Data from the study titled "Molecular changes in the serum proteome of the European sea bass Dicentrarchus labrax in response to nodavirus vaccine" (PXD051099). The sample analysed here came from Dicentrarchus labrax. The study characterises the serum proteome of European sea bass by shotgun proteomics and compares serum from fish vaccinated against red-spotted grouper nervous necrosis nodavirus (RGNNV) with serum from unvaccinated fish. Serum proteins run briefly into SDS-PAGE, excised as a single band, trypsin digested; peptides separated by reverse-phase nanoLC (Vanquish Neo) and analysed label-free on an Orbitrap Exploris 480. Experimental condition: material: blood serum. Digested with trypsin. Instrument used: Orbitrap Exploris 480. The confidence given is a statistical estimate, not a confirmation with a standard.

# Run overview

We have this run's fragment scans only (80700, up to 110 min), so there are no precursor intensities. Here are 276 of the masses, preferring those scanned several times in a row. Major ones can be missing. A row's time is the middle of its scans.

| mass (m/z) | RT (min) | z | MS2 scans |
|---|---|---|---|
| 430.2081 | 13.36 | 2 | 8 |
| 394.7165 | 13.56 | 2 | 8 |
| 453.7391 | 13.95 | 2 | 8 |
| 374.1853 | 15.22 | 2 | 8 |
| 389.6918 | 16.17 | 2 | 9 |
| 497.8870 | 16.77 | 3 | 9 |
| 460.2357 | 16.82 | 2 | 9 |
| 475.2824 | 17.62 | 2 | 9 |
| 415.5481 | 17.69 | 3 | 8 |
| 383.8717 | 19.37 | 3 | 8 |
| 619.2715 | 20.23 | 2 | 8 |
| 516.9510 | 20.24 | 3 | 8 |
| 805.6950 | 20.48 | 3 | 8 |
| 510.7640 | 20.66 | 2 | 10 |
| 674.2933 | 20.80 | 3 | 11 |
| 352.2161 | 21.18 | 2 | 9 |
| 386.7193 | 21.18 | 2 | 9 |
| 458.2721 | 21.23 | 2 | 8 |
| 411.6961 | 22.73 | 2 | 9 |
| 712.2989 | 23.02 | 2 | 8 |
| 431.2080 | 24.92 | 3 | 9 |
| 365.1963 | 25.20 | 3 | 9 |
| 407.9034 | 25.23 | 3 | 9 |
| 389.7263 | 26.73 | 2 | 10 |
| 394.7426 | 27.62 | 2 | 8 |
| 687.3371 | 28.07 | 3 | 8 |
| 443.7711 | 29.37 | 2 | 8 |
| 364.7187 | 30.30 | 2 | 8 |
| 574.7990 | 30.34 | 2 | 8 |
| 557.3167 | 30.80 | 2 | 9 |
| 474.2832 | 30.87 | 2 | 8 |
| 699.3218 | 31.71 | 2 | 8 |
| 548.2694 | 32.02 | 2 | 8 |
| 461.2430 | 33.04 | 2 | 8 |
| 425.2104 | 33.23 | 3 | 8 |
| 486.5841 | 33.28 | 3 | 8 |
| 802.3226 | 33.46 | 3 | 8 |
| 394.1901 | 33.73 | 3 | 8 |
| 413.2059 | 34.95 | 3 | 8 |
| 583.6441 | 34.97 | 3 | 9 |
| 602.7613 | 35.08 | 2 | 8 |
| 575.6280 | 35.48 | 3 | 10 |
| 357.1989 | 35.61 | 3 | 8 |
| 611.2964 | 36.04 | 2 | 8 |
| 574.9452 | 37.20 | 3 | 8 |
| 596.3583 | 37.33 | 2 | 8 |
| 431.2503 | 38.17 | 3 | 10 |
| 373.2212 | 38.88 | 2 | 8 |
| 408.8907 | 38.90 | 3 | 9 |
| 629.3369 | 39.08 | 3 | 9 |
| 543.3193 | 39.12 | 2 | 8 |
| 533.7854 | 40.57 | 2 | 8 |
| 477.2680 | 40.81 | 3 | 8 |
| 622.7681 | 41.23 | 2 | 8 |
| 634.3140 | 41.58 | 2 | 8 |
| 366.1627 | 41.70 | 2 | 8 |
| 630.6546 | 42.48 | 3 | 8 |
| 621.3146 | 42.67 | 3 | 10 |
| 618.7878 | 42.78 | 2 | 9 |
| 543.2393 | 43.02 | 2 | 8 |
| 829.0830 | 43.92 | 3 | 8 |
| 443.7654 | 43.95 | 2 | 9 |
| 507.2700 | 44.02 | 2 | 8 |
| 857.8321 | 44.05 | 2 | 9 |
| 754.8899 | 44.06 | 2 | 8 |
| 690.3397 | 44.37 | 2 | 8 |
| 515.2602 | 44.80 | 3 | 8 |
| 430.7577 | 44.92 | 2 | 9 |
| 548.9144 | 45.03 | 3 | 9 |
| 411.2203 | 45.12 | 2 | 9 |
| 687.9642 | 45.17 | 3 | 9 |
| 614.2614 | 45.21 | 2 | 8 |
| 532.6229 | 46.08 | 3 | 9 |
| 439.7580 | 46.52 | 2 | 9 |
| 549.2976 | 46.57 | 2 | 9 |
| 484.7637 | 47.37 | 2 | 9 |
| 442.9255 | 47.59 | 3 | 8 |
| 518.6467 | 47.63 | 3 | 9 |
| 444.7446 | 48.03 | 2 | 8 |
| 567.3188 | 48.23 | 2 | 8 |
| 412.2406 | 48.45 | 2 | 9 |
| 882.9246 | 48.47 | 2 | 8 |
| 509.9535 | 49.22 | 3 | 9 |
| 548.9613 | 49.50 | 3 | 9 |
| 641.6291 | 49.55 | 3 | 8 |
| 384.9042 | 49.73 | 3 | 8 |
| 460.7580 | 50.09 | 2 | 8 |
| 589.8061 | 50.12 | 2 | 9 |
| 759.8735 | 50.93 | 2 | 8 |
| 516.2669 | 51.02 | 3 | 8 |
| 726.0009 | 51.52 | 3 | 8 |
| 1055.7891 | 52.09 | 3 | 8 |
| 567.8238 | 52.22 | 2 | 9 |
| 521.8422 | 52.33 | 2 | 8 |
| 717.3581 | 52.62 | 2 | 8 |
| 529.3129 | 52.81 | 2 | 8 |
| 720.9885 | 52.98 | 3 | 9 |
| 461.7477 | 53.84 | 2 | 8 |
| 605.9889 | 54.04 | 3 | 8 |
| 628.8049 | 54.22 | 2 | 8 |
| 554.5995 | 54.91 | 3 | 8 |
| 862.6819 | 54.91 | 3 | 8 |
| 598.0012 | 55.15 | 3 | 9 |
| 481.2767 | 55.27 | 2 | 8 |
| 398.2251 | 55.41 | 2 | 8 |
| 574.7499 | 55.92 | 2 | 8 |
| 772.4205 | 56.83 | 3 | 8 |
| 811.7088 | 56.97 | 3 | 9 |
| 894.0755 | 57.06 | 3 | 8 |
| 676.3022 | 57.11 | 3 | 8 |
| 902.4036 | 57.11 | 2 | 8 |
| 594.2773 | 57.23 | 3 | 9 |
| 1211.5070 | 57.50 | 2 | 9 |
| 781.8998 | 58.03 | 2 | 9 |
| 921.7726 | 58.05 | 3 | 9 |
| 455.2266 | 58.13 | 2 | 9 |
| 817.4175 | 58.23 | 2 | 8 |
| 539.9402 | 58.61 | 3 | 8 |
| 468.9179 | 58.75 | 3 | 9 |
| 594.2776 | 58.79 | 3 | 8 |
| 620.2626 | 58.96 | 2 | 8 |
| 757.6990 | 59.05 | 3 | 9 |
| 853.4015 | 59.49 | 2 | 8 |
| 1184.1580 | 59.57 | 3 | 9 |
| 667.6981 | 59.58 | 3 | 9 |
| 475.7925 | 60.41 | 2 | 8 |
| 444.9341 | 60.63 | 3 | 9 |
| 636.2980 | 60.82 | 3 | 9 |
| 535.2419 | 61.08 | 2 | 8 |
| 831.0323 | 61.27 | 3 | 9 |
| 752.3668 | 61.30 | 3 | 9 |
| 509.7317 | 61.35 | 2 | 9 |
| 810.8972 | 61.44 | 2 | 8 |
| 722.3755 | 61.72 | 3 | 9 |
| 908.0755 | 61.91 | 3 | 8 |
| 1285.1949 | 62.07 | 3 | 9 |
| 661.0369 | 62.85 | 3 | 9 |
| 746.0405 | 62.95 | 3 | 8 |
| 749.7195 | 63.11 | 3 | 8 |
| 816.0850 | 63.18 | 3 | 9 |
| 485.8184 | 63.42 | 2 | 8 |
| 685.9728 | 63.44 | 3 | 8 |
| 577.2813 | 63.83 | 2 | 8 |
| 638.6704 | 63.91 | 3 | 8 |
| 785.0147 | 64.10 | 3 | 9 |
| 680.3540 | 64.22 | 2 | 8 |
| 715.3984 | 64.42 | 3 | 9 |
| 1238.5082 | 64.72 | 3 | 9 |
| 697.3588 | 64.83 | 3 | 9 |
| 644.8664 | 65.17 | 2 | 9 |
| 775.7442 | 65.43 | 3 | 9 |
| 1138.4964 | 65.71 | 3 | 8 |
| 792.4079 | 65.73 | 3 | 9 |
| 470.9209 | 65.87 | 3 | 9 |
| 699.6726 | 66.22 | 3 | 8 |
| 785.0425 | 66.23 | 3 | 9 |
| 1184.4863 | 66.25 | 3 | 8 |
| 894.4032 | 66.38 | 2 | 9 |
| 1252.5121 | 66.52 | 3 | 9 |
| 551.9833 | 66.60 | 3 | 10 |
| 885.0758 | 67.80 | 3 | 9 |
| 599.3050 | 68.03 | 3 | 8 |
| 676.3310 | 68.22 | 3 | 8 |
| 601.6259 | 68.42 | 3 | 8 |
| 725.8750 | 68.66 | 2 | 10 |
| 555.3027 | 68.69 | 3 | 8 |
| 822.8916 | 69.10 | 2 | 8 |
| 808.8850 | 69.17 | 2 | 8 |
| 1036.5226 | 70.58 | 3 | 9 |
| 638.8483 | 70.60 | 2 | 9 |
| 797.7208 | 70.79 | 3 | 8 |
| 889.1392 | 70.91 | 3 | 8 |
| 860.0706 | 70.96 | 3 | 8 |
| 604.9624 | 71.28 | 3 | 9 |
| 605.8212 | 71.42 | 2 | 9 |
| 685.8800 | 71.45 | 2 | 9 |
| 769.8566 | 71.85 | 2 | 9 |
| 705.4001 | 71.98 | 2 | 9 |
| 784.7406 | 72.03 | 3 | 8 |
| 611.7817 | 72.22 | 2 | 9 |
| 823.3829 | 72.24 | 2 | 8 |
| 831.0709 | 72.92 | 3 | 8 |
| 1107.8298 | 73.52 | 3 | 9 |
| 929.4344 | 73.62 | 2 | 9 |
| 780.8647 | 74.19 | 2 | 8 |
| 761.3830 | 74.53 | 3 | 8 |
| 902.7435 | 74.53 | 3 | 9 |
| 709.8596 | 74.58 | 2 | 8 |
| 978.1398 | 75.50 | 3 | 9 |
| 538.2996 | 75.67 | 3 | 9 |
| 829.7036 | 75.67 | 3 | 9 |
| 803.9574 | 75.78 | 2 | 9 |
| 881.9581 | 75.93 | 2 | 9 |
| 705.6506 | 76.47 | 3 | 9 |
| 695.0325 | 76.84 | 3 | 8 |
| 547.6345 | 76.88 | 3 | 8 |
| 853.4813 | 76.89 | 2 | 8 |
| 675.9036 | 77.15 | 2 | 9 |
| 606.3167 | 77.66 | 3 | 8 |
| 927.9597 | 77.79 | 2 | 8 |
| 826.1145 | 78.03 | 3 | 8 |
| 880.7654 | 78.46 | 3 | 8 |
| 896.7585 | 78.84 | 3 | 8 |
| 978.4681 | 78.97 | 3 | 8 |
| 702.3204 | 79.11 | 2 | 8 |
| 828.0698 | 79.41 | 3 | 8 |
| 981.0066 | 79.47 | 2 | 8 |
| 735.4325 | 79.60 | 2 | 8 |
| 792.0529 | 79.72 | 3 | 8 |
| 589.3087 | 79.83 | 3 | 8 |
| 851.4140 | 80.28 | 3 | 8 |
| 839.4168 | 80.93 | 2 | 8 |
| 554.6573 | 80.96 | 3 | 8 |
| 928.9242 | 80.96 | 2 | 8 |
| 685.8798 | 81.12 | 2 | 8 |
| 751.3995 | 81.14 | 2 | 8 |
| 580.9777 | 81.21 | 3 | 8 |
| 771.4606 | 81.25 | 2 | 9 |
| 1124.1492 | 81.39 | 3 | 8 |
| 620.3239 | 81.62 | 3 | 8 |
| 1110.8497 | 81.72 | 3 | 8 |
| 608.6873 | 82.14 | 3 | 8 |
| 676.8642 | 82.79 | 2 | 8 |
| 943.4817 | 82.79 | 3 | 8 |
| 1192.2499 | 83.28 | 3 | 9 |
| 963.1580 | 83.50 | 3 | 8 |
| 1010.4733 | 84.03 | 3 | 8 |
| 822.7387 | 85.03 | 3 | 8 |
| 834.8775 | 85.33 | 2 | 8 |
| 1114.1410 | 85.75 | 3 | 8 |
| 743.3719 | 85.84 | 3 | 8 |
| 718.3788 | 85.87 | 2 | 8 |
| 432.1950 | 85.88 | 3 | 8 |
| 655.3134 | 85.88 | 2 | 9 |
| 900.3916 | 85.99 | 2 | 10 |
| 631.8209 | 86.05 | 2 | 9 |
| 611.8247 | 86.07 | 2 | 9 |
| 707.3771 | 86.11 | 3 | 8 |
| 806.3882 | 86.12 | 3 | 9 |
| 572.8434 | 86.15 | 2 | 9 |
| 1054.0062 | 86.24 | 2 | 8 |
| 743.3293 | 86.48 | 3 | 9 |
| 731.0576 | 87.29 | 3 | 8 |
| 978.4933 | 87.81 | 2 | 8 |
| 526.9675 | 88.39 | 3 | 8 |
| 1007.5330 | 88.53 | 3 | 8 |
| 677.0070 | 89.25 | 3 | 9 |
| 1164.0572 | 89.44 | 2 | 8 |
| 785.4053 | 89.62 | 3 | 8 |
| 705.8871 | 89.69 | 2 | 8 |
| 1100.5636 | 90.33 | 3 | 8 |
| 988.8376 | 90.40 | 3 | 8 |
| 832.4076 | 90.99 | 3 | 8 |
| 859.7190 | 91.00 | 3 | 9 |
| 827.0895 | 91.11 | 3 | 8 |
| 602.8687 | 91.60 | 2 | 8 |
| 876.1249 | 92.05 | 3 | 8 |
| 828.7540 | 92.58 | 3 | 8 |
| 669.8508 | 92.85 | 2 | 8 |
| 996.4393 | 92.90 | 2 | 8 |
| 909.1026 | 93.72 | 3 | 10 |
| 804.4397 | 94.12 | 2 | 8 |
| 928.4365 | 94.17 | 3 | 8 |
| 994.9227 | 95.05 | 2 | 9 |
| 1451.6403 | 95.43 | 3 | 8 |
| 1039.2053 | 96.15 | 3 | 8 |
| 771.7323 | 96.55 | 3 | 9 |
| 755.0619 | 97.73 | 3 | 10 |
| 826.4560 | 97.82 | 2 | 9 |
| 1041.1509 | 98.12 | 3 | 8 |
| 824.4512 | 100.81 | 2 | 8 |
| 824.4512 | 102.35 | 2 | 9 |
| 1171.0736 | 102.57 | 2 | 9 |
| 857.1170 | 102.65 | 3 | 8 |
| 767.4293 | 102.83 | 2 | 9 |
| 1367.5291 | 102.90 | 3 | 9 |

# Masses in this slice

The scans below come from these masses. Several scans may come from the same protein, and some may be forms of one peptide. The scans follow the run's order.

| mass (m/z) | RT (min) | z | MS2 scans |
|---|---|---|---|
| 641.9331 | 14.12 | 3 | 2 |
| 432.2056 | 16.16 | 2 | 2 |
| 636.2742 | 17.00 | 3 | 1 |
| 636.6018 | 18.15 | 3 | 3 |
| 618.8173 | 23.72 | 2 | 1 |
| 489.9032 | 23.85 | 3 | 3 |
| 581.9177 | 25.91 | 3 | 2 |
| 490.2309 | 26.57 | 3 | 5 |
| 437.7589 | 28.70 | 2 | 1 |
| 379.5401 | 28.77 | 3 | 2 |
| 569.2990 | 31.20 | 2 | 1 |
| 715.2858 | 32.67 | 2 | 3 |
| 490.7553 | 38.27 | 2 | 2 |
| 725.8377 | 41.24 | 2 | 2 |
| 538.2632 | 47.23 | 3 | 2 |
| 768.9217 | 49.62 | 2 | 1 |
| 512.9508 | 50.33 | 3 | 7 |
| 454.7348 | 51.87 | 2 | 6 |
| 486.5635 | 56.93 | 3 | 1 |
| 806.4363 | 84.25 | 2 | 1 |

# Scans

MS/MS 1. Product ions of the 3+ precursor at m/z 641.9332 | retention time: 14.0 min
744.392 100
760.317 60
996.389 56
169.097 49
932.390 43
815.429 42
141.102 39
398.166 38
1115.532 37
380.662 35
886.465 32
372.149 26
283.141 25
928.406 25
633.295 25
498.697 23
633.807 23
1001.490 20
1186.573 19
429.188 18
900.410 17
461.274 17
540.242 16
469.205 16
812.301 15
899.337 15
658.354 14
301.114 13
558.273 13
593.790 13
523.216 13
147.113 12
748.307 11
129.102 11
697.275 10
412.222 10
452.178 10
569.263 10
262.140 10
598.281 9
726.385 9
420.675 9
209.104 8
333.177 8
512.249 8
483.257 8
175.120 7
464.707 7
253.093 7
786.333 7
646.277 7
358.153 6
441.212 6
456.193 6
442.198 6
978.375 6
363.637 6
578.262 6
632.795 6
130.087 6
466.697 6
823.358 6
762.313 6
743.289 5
Matched peaks: 175.120 y1, 697.275 y6, 812.301 y7, 899.337 y8, 996.389 y9, 498.697 y9²⁺, 646.277 b5, 760.317 b6, 380.662 b6²⁺, 429.188 b7²⁺, 928.406 b8, 464.707 b8²⁺, 748.307 y7-CH4SO, 932.390 y9-CH4SO, 978.375 y9-H2O, 466.697 y9-CH4SO²⁺, 743.289 b6-NH3, 372.149 b6-NH3²⁺, 420.675 b7-NH3²⁺, 456.193 b8-NH3²⁺, 900.410 a8, 283.141 NPA internal
Candidate: SRQC[Carbamidomethyl]NNPAPSN[Deamidated]GGM[Oxidation]TC[Carbamidomethyl]R
Assignment confidence: very strong
Other contenders: -
Protein: Complement component C8 beta chain (A0A8C4ETN9)

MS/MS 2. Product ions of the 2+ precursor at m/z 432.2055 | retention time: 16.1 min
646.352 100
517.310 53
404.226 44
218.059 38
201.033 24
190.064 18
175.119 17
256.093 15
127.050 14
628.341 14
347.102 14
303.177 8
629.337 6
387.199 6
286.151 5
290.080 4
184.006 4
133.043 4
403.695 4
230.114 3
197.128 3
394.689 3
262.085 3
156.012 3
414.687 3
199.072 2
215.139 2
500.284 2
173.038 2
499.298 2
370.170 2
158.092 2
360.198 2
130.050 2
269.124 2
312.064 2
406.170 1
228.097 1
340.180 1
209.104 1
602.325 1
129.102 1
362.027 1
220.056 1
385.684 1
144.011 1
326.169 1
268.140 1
Matched peaks: 175.119 y1, 303.177 y2, 404.226 y3, 517.310 y4, 646.352 y5, 403.695 y6²⁺, 218.059 b2, 347.102 b3, 158.092 y1-NH3, 286.151 y2-NH3, 387.199 y3-NH3, 499.298 y4-H2O, 500.284 y4-NH3, 628.341 y5-H2O, 394.689 y6-H2O²⁺, 190.064 a2, 197.128 IT-H2O internal, 215.139 IT internal, 230.114 TQ internal, 262.085 C[Carbamidomethyl]E-CO internal, 290.080 C[Carbamidomethyl]E internal, 133.043 immonium C(cam)
Candidate: GC[Carbamidomethyl]EITQR
Assignment confidence: very strong
Other contenders: -
Protein: Complement component C8 beta chain (A0A8C4ETN9)

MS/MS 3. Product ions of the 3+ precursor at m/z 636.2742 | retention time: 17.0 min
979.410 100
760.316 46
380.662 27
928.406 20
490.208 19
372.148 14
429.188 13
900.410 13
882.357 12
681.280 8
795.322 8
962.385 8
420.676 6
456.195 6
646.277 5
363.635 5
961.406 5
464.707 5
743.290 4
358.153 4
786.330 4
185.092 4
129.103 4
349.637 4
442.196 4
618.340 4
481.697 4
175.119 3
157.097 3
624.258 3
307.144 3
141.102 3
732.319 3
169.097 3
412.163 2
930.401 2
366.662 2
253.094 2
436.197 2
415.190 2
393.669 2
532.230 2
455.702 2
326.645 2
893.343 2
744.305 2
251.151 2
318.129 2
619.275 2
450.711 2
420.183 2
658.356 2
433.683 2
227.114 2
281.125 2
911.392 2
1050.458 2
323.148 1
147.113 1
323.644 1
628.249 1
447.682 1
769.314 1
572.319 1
Compared with scan 1, the neutral mass is about 16.98 Da lighter. Shared peaks include scan 1's b5, b6, b6²⁺, b7²⁺, b8, b8²⁺ and y1. Shifted by that mass, divided by the ion's charge: that scan's y7 to 795.322, y8 to 882.357, y9 to 979.410, y9²⁺ to 490.208.
Matched peaks: 175.119 y1, 436.197 y3, 624.258 y5, 681.280 y6, 795.322 y7, 882.357 y8, 979.410 y9, 490.208 y9²⁺, 532.230 b4, 646.277 b5, 323.644 b5²⁺, 760.316 b6, 380.662 b6²⁺, 429.188 b7²⁺, 928.406 b8, 464.707 b8²⁺, 961.406 y9-H2O, 962.385 y9-NH3, 481.697 y9-NH3²⁺, 227.114 b2-NH3, 743.290 b6-NH3, 372.148 b6-NH3²⁺, 420.183 b7-H2O²⁺, 420.676 b7-NH3²⁺, 455.702 b8-H2O²⁺, 456.195 b8-NH3²⁺, 732.319 a6, 900.410 a8, 141.102 PA-CO internal, 157.097 PS-CO internal, 169.097 PA internal, 185.092 PS internal
Candidate: SRQC[Carbamidomethyl]NNPAPSNGGMTC[Carbamidomethyl]R
Assignment confidence: very strong
Other contenders: -
Protein: Complement component C8 beta chain (A0A8C4ETN9)

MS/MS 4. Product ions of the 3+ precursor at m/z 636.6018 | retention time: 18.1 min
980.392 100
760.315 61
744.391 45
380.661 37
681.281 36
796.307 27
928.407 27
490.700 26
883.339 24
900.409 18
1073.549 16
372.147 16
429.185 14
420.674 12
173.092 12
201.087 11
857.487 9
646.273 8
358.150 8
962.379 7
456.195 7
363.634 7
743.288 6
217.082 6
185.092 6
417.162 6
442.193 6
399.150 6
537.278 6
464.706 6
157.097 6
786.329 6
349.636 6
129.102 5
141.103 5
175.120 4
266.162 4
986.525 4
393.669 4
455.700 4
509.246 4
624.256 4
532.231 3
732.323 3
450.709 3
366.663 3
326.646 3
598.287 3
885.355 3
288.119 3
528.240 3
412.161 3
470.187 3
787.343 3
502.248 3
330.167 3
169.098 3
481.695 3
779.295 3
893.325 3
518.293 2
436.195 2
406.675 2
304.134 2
Compared with scan 3, the neutral mass is about 0.98 Da heavier. Shared peaks include that scan's b6²⁺, b7²⁺, b8, b8²⁺, y1, y3, y5 and y6. Shifted by that mass, divided by the ion's charge: scan 3's y7 to 796.307, y8 to 883.339, y9 to 980.392, y9²⁺ to 490.700.
Matched peaks: 175.120 y1, 436.195 y3, 624.256 y5, 681.281 y6, 796.307 y7, 883.339 y8, 980.392 y9, 490.700 y9²⁺, 532.231 b4, 646.273 b5, 760.315 b6, 380.661 b6²⁺, 429.185 b7²⁺, 928.407 b8, 464.706 b8²⁺, 962.379 y9-H2O, 481.695 y9-H2O²⁺, 743.288 b6-NH3, 372.147 b6-NH3²⁺, 420.674 b7-NH3²⁺, 455.700 b8-H2O²⁺, 456.195 b8-NH3²⁺, 732.323 a6, 900.409 a8, 141.103 PA-CO internal, 157.097 PS-CO internal, 169.098 PA internal, 185.092 PS internal
Candidate: SRQC[Carbamidomethyl]NNPAPSN[Deamidated]GGMTC[Carbamidomethyl]R
Assignment confidence: very strong
Other contenders: -
Protein: Complement component C8 beta chain (A0A8C4ETN9)

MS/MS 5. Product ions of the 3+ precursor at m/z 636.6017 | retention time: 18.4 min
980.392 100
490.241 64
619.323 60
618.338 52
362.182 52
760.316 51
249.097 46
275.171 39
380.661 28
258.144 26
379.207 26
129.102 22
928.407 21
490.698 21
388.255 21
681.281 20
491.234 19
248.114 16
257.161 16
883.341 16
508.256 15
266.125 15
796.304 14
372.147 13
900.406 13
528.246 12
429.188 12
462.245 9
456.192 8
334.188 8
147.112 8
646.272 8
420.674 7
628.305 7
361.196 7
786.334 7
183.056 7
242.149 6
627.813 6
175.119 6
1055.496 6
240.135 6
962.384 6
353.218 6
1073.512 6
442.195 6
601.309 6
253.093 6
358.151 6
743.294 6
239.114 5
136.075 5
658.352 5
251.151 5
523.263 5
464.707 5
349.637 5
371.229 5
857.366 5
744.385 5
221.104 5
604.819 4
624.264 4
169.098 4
Same precursor as scan 4 and at about the same time. Shared peaks include that scan's b8²⁺, y1, y5, y6, y7, y8, y9 and y9²⁺.
Matched peaks: 175.119 y1, 624.264 y5, 681.281 y6, 796.304 y7, 883.341 y8, 980.392 y9, 490.698 y9²⁺, 646.272 b5, 760.316 b6, 380.661 b6²⁺, 857.366 b7, 429.188 b7²⁺, 928.407 b8, 464.707 b8²⁺, 962.384 y9-H2O, 743.294 b6-NH3, 372.147 b6-NH3²⁺, 420.674 b7-NH3²⁺, 456.192 b8-NH3²⁺, 900.406 a8
Candidate: SRQC[Carbamidomethyl]NNPAPSN[Deamidated]GGMTC[Carbamidomethyl]R
Assignment confidence: very strong
Other contenders: -
Protein: Complement component C8 beta chain (A0A8C4ETN9)

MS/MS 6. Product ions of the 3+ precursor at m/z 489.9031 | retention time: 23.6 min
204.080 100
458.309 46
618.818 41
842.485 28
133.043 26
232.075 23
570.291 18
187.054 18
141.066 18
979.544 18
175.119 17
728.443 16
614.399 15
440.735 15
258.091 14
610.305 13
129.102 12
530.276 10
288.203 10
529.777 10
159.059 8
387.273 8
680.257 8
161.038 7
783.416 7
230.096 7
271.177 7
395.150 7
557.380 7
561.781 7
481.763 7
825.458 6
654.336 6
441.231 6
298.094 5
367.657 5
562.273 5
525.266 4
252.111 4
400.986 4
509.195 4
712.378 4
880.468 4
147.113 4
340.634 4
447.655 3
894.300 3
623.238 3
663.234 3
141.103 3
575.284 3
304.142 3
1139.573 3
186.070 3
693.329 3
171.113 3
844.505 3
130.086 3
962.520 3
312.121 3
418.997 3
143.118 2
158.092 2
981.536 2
Matched peaks: 175.119 y1, 288.203 y2, 387.273 y3, 458.309 y4, 557.380 y5, 614.399 y6, 728.443 y7, 842.485 y8, 979.544 y9, 1139.573 y10, 570.291 y10²⁺, 618.818 y11²⁺, 654.336 y12²⁺, 232.075 b2, 158.092 y1-NH3, 271.177 y2-NH3, 825.458 y8-NH3, 962.520 y9-NH3, 481.763 y9-NH3²⁺, 561.781 y10-NH3²⁺, 610.305 y11-NH3²⁺, 894.300 b8-NH3, 447.655 b8-NH3²⁺, 133.043 a1, 204.080 a2, 143.118 VA-CO internal, 171.113 VA internal, 230.096 PC[Carbamidomethyl]-CO internal, 252.111 HN internal, 258.091 PC[Carbamidomethyl] internal, 395.150 PC[Carbamidomethyl]H internal, 509.195 PC[Carbamidomethyl]HN internal, 623.238 PC[Carbamidomethyl]HNN internal, 680.257 PC[Carbamidomethyl]HNNG internal
Candidate: C[Carbamidomethyl]APC[Carbamidomethyl]HNNGVAVLR
Assignment confidence: very strong
Other contenders: -
Protein: Complement component C8 beta chain (A0A8C4ETN9)

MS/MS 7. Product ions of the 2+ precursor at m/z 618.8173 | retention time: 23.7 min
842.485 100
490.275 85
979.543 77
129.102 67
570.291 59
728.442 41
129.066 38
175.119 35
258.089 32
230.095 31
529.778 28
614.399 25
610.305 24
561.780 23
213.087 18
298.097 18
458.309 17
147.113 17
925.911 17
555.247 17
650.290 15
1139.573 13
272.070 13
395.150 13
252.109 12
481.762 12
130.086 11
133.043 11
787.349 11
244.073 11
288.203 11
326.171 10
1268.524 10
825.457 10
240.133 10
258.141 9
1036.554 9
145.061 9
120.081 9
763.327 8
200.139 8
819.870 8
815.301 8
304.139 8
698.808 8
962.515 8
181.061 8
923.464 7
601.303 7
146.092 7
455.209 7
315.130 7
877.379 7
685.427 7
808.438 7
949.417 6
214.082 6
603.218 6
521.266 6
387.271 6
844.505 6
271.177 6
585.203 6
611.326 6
Relative to scan 6, this peptide measures about 231.07 Da lighter. The peaks in common include that scan's y3, y4, y6, y7, y8, y9, y10 and y10²⁺.
Matched peaks: 175.119 y1, 288.203 y2, 387.271 y3, 458.309 y4, 614.399 y6, 728.442 y7, 842.485 y8, 979.543 y9, 490.275 y9²⁺, 1139.573 y10, 570.291 y10²⁺, 258.089 b2, 395.150 b3, 271.177 y2-NH3, 825.457 y8-NH3, 962.515 y9-NH3, 481.762 y9-NH3²⁺, 561.780 y10-NH3²⁺, 230.095 a2, 610.305 p-NH3²⁺, 252.109 HN internal, 298.097 C[Carbamidomethyl]H internal, 133.043 immonium C(cam)
Candidate: PC[Carbamidomethyl]HNNGVAVLR
Assignment confidence: very strong
Other contenders: -
Protein: Complement component C8 beta chain (A0A8C4ETN9)

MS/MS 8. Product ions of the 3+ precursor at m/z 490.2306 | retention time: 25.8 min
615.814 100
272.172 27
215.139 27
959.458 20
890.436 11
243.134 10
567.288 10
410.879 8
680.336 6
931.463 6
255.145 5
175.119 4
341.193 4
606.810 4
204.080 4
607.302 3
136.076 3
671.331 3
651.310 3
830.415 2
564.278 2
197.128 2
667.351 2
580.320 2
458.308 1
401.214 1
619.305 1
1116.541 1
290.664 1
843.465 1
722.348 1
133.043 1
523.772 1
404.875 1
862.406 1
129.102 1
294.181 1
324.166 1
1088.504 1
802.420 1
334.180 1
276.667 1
Matched peaks: 175.119 y1, 458.308 y4, 843.465 y8, 619.305 y11²⁺, 133.043 a1, 204.080 a2
Candidate: C[Carbamidomethyl]APC[Carbamidomethyl]HNN[Deamidated]GVAVLR
Assignment confidence: weak
Other contenders: C[Carbamidomethyl]APC[Carbamidomethyl]HN[Deamidated]NGVAVLR (very weak)
The peaks do not settle the modification site.
Protein: Complement component C8 beta chain (A0A8C4ETN9), if the peptide is right

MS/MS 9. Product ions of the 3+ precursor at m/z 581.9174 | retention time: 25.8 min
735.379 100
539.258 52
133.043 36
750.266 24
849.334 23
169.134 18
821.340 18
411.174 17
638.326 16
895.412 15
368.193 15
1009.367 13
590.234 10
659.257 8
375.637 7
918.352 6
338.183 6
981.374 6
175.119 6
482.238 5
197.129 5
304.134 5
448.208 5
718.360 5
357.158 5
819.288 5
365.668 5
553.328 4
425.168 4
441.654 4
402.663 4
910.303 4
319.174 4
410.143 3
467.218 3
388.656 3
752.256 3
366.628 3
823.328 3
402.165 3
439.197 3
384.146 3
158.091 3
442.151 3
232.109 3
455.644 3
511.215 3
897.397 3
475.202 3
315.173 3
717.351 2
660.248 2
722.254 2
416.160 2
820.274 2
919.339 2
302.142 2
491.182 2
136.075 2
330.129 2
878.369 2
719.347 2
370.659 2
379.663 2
Matched peaks: 175.119 y1, 319.174 y3, 482.238 y4, 539.258 y5, 638.326 y6, 735.379 y7, 368.193 y7²⁺, 895.412 y8, 448.208 y8²⁺, 158.091 b3²⁺, 590.234 b5, 750.266 b6, 375.637 b6²⁺, 849.334 b7, 425.168 b7²⁺, 1009.367 b8, 302.142 y3-NH3, 718.360 y7-NH3, 366.628 b6-H2O²⁺, 821.340 a7, 981.374 a8, 169.134 PV-CO internal, 197.129 PV internal, 357.158 VC[Carbamidomethyl]P internal, 133.043 immonium C(cam), 136.075 immonium Y
Candidate: GTRC[Carbamidomethyl]DC[Carbamidomethyl]VC[Carbamidomethyl]PVGYSGR
Assignment confidence: very strong
Other contenders: -
Protein: Complement component C8 beta chain (A0A8C4ETN9)

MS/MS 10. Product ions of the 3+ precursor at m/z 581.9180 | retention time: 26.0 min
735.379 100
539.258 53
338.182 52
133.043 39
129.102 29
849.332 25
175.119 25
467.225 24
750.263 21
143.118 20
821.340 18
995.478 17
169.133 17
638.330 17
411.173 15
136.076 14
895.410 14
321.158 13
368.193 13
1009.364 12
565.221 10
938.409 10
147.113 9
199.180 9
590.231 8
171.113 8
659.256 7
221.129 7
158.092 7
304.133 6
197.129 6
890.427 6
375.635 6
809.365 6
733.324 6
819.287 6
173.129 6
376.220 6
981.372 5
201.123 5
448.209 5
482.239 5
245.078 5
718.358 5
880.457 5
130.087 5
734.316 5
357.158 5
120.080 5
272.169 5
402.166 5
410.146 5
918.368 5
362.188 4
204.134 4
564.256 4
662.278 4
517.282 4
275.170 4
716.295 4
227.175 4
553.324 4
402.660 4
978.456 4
Same precursor as scan 9 and at about the same time. The peaks in common include that scan's y1, y4, y5, y6, y7, y7²⁺, y8 and y8²⁺.
Matched peaks: 175.119 y1, 482.239 y4, 539.258 y5, 638.330 y6, 735.379 y7, 368.193 y7²⁺, 895.410 y8, 448.209 y8²⁺, 158.092 b3²⁺, 590.231 b5, 750.263 b6, 375.635 b6²⁺, 849.332 b7, 1009.364 b8, 718.358 y7-NH3, 821.340 a7, 981.372 a8, 169.133 PV-CO internal, 197.129 PV internal, 357.158 VC[Carbamidomethyl]P internal, 133.043 immonium C(cam), 136.076 immonium Y
Candidate: GTRC[Carbamidomethyl]DC[Carbamidomethyl]VC[Carbamidomethyl]PVGYSGR
Assignment confidence: very strong
Other contenders: -
Protein: Complement component C8 beta chain (A0A8C4ETN9)

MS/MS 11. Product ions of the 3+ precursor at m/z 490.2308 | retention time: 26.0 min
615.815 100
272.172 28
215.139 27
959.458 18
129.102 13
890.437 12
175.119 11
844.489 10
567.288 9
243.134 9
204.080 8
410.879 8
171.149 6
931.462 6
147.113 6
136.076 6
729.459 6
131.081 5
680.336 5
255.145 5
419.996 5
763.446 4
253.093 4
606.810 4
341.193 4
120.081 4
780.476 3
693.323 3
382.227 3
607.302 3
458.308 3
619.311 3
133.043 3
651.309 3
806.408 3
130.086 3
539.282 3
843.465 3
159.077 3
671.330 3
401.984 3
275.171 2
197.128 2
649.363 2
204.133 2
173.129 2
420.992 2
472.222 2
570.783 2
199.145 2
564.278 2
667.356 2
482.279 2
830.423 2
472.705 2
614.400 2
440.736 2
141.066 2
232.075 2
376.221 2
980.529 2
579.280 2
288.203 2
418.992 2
Compared with scan 6, the neutral mass is about 0.98 Da heavier. The peaks in common include scan 6's b2, y1, y2, y4 and y6. Moved by the same mass, divided by the ion's charge: scan 6's y8 to 843.465, y9 to 980.529, y10²⁺ to 570.783, y11²⁺ to 619.311.
Matched peaks: 175.119 y1, 288.203 y2, 458.308 y4, 614.400 y6, 843.465 y8, 980.529 y9, 570.783 y10²⁺, 619.311 y11²⁺, 232.075 b2, 133.043 a1, 204.080 a2
Candidate: C[Carbamidomethyl]APC[Carbamidomethyl]HNN[Deamidated]GVAVLR
Assignment confidence: moderate
Other contenders: C[Carbamidomethyl]APC[Carbamidomethyl]HN[Deamidated]NGVAVLR (very weak)
The peaks do not settle the modification site.
Protein: Complement component C8 beta chain (A0A8C4ETN9)

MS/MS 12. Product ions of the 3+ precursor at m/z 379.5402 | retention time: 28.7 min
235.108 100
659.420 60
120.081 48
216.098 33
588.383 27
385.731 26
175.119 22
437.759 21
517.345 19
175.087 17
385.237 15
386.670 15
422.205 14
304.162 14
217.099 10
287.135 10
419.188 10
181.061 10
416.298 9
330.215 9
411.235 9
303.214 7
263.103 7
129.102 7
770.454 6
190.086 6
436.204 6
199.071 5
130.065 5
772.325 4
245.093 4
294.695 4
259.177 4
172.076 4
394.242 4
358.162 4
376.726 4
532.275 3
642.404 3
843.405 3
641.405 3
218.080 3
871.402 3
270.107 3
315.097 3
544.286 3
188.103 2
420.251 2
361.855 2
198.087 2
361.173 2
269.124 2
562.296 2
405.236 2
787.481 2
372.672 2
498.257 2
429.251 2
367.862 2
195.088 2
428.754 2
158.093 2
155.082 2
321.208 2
Matched peaks: 175.119 y1, 303.214 y2, 416.298 y3, 517.345 y4, 259.177 y4²⁺, 588.383 y5, 294.695 y5²⁺, 659.420 y6, 330.215 y6²⁺, 787.481 y7, 394.242 y7²⁺, 437.759 y8²⁺, 263.103 b2, 158.093 y1-NH3, 641.405 y6-H2O, 321.208 y6-H2O²⁺, 770.454 y7-NH3, 385.237 y7-H2O²⁺, 385.731 y7-NH3²⁺, 428.754 y8-H2O²⁺, 245.093 b2-H2O, 235.108 a2, 188.103 SQ-CO internal, 198.087 SQ-H2O internal, 216.098 SQ internal, 269.124 SQA-H2O internal, 287.135 SQA internal, 120.081 immonium F, 217.099 SQ internal M+1, 429.251 y8-H2O²⁺ M+1
Candidate: DFSQAATLKR
Assignment confidence: very strong
Other contenders: -
Protein: Complement component C8 beta chain (A0A8C4ETN9)

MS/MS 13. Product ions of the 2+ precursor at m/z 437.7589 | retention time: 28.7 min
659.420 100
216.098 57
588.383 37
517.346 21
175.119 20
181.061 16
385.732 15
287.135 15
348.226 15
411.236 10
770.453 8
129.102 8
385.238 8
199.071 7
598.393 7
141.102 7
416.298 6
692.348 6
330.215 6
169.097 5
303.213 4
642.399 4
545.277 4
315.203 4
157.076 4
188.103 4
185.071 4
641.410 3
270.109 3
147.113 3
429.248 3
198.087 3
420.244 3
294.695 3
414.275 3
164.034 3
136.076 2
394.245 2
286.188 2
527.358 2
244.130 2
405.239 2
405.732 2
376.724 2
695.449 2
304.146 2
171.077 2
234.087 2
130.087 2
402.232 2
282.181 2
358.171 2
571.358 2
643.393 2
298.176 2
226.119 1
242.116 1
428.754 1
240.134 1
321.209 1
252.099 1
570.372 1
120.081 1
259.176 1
Compared with scan 12, this peptide measures about 262.10 Da lighter. Recurring here: that scan's y3, y4, y4²⁺, y5, y5²⁺, y6, y6²⁺ and y7²⁺.
Matched peaks: 175.119 y1, 303.213 y2, 416.298 y3, 517.346 y4, 259.176 y4²⁺, 588.383 y5, 294.695 y5²⁺, 659.420 y6, 330.215 y6²⁺, 394.245 y7²⁺, 216.098 b2, 287.135 b3, 358.171 b4, 286.188 y2-NH3, 570.372 y5-H2O, 571.358 y5-NH3, 641.410 y6-H2O, 642.399 y6-NH3, 321.209 y6-H2O²⁺, 770.453 y7-NH3, 385.238 y7-H2O²⁺, 385.732 y7-NH3²⁺, 198.087 b2-H2O, 199.071 b2-NH3, 270.109 b3-NH3, 188.103 a2, 428.754 p-H2O²⁺, 429.248 p-NH3²⁺, 226.119 AAT-H2O internal, 244.130 AAT internal
Candidate: SQAATLKR
Assignment confidence: very strong
Other contenders: -
Protein: Complement component C8 beta chain (A0A8C4ETN9)

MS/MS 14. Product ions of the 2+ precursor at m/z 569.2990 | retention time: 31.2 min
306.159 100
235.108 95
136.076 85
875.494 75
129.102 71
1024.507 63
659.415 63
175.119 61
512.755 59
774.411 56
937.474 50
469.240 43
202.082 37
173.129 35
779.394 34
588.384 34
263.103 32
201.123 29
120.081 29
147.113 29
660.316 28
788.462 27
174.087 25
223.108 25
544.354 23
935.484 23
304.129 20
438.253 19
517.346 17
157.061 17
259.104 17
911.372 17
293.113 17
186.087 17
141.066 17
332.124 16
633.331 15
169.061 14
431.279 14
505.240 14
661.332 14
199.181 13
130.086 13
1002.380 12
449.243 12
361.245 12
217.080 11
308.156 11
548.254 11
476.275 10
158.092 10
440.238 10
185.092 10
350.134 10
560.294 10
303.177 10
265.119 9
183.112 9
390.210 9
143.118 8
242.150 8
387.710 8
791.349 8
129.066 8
Against scan 12, the neutral mass is about 0.98 Da heavier. Recurring here: that scan's b2, y1, y4, y5 and y6. Shifted by that mass, divided by the ion's charge: that scan's y7 to 788.462, y8²⁺ to 438.253.
Matched peaks: 175.119 y1, 517.346 y4, 588.384 y5, 659.415 y6, 788.462 y7, 875.494 y8, 438.253 y8²⁺, 263.103 b2, 350.134 b3, 158.092 y1-NH3, 332.124 b3-H2O, 235.108 a2, 560.294 p-H2O²⁺, 120.081 immonium F
Candidate: DFSQ[Deamidated]AATLKR
Assignment confidence: very strong
Other contenders: -
Protein: Complement component C8 beta chain (A0A8C4ETN9)

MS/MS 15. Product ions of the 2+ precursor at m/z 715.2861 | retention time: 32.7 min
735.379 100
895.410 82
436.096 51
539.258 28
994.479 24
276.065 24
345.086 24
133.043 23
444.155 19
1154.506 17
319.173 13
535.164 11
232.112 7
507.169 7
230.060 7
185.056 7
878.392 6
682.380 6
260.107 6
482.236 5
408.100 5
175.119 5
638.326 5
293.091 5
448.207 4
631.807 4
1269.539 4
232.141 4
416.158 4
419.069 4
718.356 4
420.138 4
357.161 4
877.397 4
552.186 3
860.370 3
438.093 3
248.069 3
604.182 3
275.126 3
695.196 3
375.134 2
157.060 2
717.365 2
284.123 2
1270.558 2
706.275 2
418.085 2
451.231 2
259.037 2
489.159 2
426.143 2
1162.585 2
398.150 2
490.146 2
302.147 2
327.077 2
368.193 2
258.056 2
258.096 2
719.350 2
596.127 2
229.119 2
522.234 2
Compared with scan 9, the neutral mass is about 314.17 Da lighter. Recurring here: scan 9's y3, y4, y5, y6, y7, y7²⁺, y8 and y8²⁺. Moved by the same mass: scan 9's b5 to 276.065 (b2 here), b6 to 436.096 (b3 here), b7 to 535.164 (b4 here), b8 to 695.196 (b5 here).
Matched peaks: 175.119 y1, 232.141 y2, 319.173 y3, 482.236 y4, 539.258 y5, 638.326 y6, 735.379 y7, 368.193 y7²⁺, 895.410 y8, 448.207 y8²⁺, 994.479 y9, 1154.506 y10, 1269.539 y11, 276.065 b2, 436.096 b3, 535.164 b4, 695.196 b5, 302.147 y3-NH3, 522.234 y5-NH3, 717.365 y7-H2O, 718.356 y7-NH3, 877.397 y8-H2O, 258.056 b2-H2O, 418.085 b3-H2O, 133.043 a1, 248.069 a2, 408.100 a3, 507.169 a4, 706.275 p-H2O²⁺, 232.112 C[Carbamidomethyl]V-CO internal, 260.107 C[Carbamidomethyl]V internal, 357.161 VC[Carbamidomethyl]P internal, 375.134 DC[Carbamidomethyl]V internal, 420.138 C[Carbamidomethyl]VC[Carbamidomethyl] internal
Candidate: C[Carbamidomethyl]DC[Carbamidomethyl]VC[Carbamidomethyl]PVGYSGR
Assignment confidence: very strong
Other contenders: -
Protein: Complement component C8 beta chain (A0A8C4ETN9)

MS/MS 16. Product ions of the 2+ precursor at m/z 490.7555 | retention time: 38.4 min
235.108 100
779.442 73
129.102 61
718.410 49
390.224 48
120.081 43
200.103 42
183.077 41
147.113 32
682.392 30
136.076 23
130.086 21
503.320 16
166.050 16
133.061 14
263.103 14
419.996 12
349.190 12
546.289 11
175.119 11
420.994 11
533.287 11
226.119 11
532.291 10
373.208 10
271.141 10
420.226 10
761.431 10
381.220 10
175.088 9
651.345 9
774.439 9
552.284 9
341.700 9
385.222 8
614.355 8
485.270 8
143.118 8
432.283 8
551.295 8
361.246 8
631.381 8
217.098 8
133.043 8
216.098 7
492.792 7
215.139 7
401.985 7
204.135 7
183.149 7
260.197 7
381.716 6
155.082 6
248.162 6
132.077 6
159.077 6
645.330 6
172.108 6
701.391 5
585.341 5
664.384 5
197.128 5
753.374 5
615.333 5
Against scan 12, this peptide measures about 156.10 Da lighter. Recurring here: that scan's b2. Moved by the same mass: that scan's y2 to 147.113 (y1 here), y3 to 260.197 (y2 here), y4 to 361.246 (y3 here), y5 to 432.283 (y4 here), y6 to 503.320 (y5 here).
Matched peaks: 147.113 y1, 260.197 y2, 361.246 y3, 432.283 y4, 503.320 y5, 631.381 y6, 718.410 y7, 263.103 b2, 129.102 y1-H2O, 130.086 y1-NH3, 614.355 y6-NH3, 235.108 a2, 271.141 QAA internal, 120.081 immonium F
Candidate: DFSQAATLK
Assignment confidence: very strong
Other contenders: -
Protein: Complement component C8 beta chain (A0A8C4ETN9)

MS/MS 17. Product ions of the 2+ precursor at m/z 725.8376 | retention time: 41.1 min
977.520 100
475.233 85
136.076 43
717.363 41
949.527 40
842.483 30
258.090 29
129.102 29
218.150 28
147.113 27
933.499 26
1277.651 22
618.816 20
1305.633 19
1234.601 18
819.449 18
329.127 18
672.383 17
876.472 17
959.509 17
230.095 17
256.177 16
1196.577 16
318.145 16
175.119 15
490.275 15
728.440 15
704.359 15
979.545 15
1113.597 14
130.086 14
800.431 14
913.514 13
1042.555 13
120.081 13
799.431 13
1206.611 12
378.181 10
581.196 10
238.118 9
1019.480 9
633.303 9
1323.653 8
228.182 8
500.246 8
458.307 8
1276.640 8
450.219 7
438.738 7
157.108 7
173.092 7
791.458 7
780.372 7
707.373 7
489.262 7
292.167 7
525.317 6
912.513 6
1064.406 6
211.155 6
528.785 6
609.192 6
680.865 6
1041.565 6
Matched peaks: 175.119 y1, 458.307 y4, 728.440 y7, 842.483 y8, 979.545 y9, 490.275 y9²⁺, 618.816 y11²⁺, 609.192 b5, 1064.406 b10, 157.108 y1-H2O, 581.196 a5
Candidate: C[Pyro-carbamidomethyl]APC[Carbamidomethyl]HNNGVAVLR
Assignment confidence: weak
Other contenders: -
Protein: Complement component C8 beta chain (A0A8C4ETN9), if the peptide is right

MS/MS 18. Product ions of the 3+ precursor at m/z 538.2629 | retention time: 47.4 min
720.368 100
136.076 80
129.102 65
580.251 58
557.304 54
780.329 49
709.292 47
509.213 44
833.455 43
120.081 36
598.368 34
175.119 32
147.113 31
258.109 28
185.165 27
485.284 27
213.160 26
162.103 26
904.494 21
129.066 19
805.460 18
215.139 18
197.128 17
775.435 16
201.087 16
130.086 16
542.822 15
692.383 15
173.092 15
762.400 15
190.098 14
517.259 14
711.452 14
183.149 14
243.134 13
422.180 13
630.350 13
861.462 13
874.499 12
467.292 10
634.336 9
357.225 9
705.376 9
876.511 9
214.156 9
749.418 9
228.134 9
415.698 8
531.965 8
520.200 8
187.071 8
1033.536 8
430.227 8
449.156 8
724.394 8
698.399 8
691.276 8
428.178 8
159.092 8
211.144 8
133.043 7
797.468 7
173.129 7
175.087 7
Matched peaks: 175.119 y1, 422.180 y3, 509.213 y4, 580.251 y5, 709.292 y6, 780.329 y7, 557.304 b5, 720.368 b6, 833.455 b7, 904.494 b8, 1033.536 b9, 691.276 y6-H2O, 805.460 a7, 173.092 AE-CO internal, 201.087 AE internal, 133.043 immonium C(cam), 136.076 immonium Y
Candidate: RALSEYLAEASSC[Carbamidomethyl]R
Assignment confidence: very strong
Other contenders: -
Protein: Complement component C8 beta chain (A0A8C4ETN9)

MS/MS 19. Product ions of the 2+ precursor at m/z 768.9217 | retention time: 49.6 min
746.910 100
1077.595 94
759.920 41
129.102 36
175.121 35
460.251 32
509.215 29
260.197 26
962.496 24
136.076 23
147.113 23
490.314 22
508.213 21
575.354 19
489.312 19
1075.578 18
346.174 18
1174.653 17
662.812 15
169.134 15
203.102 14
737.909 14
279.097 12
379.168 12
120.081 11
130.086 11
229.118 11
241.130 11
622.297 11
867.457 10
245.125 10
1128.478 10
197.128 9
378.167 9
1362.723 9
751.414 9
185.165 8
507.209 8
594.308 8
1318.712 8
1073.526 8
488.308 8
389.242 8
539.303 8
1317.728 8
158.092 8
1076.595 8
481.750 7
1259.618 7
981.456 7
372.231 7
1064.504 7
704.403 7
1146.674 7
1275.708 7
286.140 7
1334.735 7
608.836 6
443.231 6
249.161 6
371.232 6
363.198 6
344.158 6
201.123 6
Matched peaks: 175.121 y1, 363.198 y3, 575.354 y5, 704.403 y6, 867.457 y7, 1077.595 y9, 539.303 y9²⁺, 1334.735 y11, 203.102 b2, 460.251 b4, 962.496 b8, 481.750 b8²⁺, 1075.578 b9, 1174.653 b10, 1275.708 b11, 1362.723 b12, 158.092 y1-NH3, 245.125 y2-NH3, 346.174 y3-NH3, 608.836 y10-NH3²⁺, 1317.728 y11-NH3, 286.140 b3-H2O, 443.231 b4-NH3, 759.920 p-H2O²⁺, 201.123 VT internal, 136.076 immonium Y
Candidate: TTTRPLYELVTSR
Assignment confidence: very strong
Other contenders: -
Protein: Complement component C8 beta chain (A0A8C4ETN9)

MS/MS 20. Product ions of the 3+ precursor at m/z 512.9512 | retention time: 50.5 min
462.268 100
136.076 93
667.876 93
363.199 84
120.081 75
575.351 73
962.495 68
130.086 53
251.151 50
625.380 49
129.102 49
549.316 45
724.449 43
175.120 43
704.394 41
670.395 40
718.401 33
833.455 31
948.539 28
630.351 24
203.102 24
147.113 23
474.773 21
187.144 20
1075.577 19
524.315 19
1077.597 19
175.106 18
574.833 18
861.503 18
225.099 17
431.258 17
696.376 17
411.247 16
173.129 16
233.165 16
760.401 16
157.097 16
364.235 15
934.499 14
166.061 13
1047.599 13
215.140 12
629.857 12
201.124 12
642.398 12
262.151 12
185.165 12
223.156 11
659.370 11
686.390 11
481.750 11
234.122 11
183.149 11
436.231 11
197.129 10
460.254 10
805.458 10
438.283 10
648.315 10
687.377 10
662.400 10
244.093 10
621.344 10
The same neutral mass as scan 19, in a different charge state. Recurring here: that scan's b8, b8²⁺, b9, y1, y3, y5, y6 and y9.
Matched peaks: 175.120 y1, 262.151 y2, 363.199 y3, 462.268 y4, 575.351 y5, 704.394 y6, 1077.597 y9, 667.876 y11²⁺, 718.401 y12²⁺, 203.102 b2, 460.254 b4, 670.395 b6, 833.455 b7, 962.495 b8, 481.750 b8²⁺, 1075.577 b9, 686.390 y6-H2O, 687.377 y6-NH3, 659.370 y11-NH3²⁺, 175.106 a2, 642.398 a6, 805.458 a7, 934.499 a8, 173.129 VT-CO internal, 201.124 VT internal, 136.076 immonium Y
Candidate: TTTRPLYELVTSR
Assignment confidence: very strong
Other contenders: -
Protein: Complement component C8 beta chain (A0A8C4ETN9)

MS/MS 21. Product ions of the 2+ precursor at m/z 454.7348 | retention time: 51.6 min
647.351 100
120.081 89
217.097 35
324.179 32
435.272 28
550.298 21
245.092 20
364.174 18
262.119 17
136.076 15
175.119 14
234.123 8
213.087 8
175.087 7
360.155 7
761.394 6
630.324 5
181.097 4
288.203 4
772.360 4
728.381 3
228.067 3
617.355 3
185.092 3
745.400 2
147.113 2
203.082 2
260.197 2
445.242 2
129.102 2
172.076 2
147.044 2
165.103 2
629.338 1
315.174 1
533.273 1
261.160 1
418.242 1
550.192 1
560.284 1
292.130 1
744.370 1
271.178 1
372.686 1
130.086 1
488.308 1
Matched peaks: 175.119 y1, 288.203 y2, 435.272 y3, 550.298 y4, 647.351 y5, 324.179 y5²⁺, 761.394 y6, 262.119 b2, 271.178 y2-NH3, 418.242 y3-NH3, 533.273 y4-NH3, 629.338 y5-H2O, 630.324 y5-NH3, 315.174 y5-H2O²⁺, 744.370 y6-NH3, 372.686 y6-NH3²⁺, 245.092 b2-NH3, 234.123 a2, 185.092 PD-CO internal, 213.087 PD internal, 261.160 FI internal, 360.155 PDF internal, 120.081 immonium F
Candidate: FNPDFIR
Assignment confidence: very strong
Other contenders: -
Protein: Complement component C8 beta chain (A0A8C4ETN9)

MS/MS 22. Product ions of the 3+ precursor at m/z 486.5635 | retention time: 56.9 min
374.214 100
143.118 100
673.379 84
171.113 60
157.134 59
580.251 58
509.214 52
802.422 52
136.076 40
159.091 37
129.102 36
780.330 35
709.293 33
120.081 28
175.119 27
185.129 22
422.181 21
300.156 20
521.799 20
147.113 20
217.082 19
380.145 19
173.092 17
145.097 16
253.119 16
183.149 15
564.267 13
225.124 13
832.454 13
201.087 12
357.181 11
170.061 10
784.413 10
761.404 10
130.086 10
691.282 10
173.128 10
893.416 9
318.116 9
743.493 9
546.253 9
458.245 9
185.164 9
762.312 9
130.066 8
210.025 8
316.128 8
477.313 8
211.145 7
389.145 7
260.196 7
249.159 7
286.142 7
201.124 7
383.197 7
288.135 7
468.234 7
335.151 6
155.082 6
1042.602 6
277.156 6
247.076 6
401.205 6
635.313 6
Matched peaks: 175.119 y1, 335.151 y2, 422.181 y3, 509.214 y4, 580.251 y5, 709.293 y6, 780.330 y7, 893.416 y8, 185.129 b2, 401.205 b4, 564.267 b5, 691.282 y6-H2O, 383.197 b4-H2O, 546.253 b5-H2O, 157.134 a2, 380.145 SEY internal, 136.076 immonium Y
Candidate: ALSEYLAEASSC[Carbamidomethyl]R at M+1
Assignment confidence: very strong
Other contenders: -
Protein: Complement component C8 beta chain (A0A8C4ETN9)

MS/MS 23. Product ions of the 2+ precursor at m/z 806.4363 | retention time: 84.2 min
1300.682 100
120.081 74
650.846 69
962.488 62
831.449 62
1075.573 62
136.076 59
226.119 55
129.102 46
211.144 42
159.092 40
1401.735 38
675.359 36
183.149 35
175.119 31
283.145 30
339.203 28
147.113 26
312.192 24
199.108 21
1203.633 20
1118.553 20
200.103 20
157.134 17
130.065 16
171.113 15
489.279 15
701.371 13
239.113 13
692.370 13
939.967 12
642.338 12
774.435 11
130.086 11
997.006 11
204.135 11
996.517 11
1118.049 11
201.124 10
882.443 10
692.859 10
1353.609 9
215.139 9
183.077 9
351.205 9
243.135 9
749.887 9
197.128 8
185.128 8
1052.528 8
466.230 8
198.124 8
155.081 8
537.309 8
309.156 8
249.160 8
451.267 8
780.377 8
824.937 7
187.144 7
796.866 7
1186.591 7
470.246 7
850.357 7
Matched peaks: 175.119 y1, 489.279 y5, 675.359 y6, 831.449 y8, 962.488 y9, 1075.573 y10, 1203.633 y11, 1300.682 y12, 650.846 y12²⁺, 1401.735 y13, 701.371 y13²⁺, 211.144 b2, 312.192 b3, 537.309 b5, 642.338 y12-NH3²⁺, 692.370 y13-H2O²⁺, 692.859 y13-NH3²⁺, 183.149 a2, 171.113 AV internal, 198.124 PQ-CO internal, 199.108 PT internal, 226.119 PQ internal, 339.203 PQL internal, 470.246 PQLM internal, 159.092 immonium W
Candidate: LPTPQLMGVWGSAVR
Assignment confidence: very strong
Other contenders: -
Protein: Complement component C8 beta chain (A0A8C4ETN9)

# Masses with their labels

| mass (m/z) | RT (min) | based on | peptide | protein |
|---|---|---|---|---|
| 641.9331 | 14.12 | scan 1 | SRQC[Carbamidomethyl]NNPAPSN[Deamidated]GGM[Oxidation]TC[Carbamidomethyl]R | Complement component C8 beta chain (A0A8C4ETN9) |
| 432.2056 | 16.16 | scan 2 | GC[Carbamidomethyl]EITQR | Complement component C8 beta chain (A0A8C4ETN9) |
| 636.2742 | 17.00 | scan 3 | SRQC[Carbamidomethyl]NNPAPSNGGMTC[Carbamidomethyl]R | Complement component C8 beta chain (A0A8C4ETN9) |
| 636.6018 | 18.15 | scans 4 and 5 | SRQC[Carbamidomethyl]NNPAPSN[Deamidated]GGMTC[Carbamidomethyl]R | Complement component C8 beta chain (A0A8C4ETN9) |
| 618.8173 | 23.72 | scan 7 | PC[Carbamidomethyl]HNNGVAVLR | Complement component C8 beta chain (A0A8C4ETN9) |
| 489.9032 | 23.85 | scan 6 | C[Carbamidomethyl]APC[Carbamidomethyl]HNNGVAVLR | Complement component C8 beta chain (A0A8C4ETN9) |
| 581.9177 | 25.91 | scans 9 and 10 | GTRC[Carbamidomethyl]DC[Carbamidomethyl]VC[Carbamidomethyl]PVGYSGR | Complement component C8 beta chain (A0A8C4ETN9) |
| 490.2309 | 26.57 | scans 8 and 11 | C[Carbamidomethyl]APC[Carbamidomethyl]HNN[Deamidated]GVAVLR (site uncertain) | Complement component C8 beta chain (A0A8C4ETN9) |
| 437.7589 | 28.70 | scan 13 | SQAATLKR | Complement component C8 beta chain (A0A8C4ETN9) |
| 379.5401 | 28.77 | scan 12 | DFSQAATLKR | Complement component C8 beta chain (A0A8C4ETN9) |
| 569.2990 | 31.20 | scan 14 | DFSQ[Deamidated]AATLKR | Complement component C8 beta chain (A0A8C4ETN9) |
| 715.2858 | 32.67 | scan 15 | C[Carbamidomethyl]DC[Carbamidomethyl]VC[Carbamidomethyl]PVGYSGR | Complement component C8 beta chain (A0A8C4ETN9) |
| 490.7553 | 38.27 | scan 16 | DFSQAATLK | Complement component C8 beta chain (A0A8C4ETN9) |
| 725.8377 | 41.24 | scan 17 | C[Pyro-carbamidomethyl]APC[Carbamidomethyl]HNNGVAVLR (only a guess) | Complement component C8 beta chain (A0A8C4ETN9), if the peptide is right |
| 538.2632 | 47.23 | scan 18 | RALSEYLAEASSC[Carbamidomethyl]R | Complement component C8 beta chain (A0A8C4ETN9) |
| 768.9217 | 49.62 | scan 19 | TTTRPLYELVTSR | Complement component C8 beta chain (A0A8C4ETN9) |
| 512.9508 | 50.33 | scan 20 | TTTRPLYELVTSR | Complement component C8 beta chain (A0A8C4ETN9) |
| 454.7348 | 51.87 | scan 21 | FNPDFIR | Complement component C8 beta chain (A0A8C4ETN9) |
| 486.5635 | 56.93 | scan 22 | ALSEYLAEASSC[Carbamidomethyl]R at M+1 | Complement component C8 beta chain (A0A8C4ETN9) |
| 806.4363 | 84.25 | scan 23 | LPTPQLMGVWGSAVR | Complement component C8 beta chain (A0A8C4ETN9) |

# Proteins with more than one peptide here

- Scans 1, 2, 3, 4, 5, 6, 7, 9, 10, 11, 12, 13, 14, 15, 16, 18, 19, 20, 21, 22 and 23: 14 peptides of Complement component C8 beta chain (A0A8C4ETN9). These scans cover residues 414-458, 462-510 and 537-553 of its 563 residues. Scans 8 and 17 may belong here too.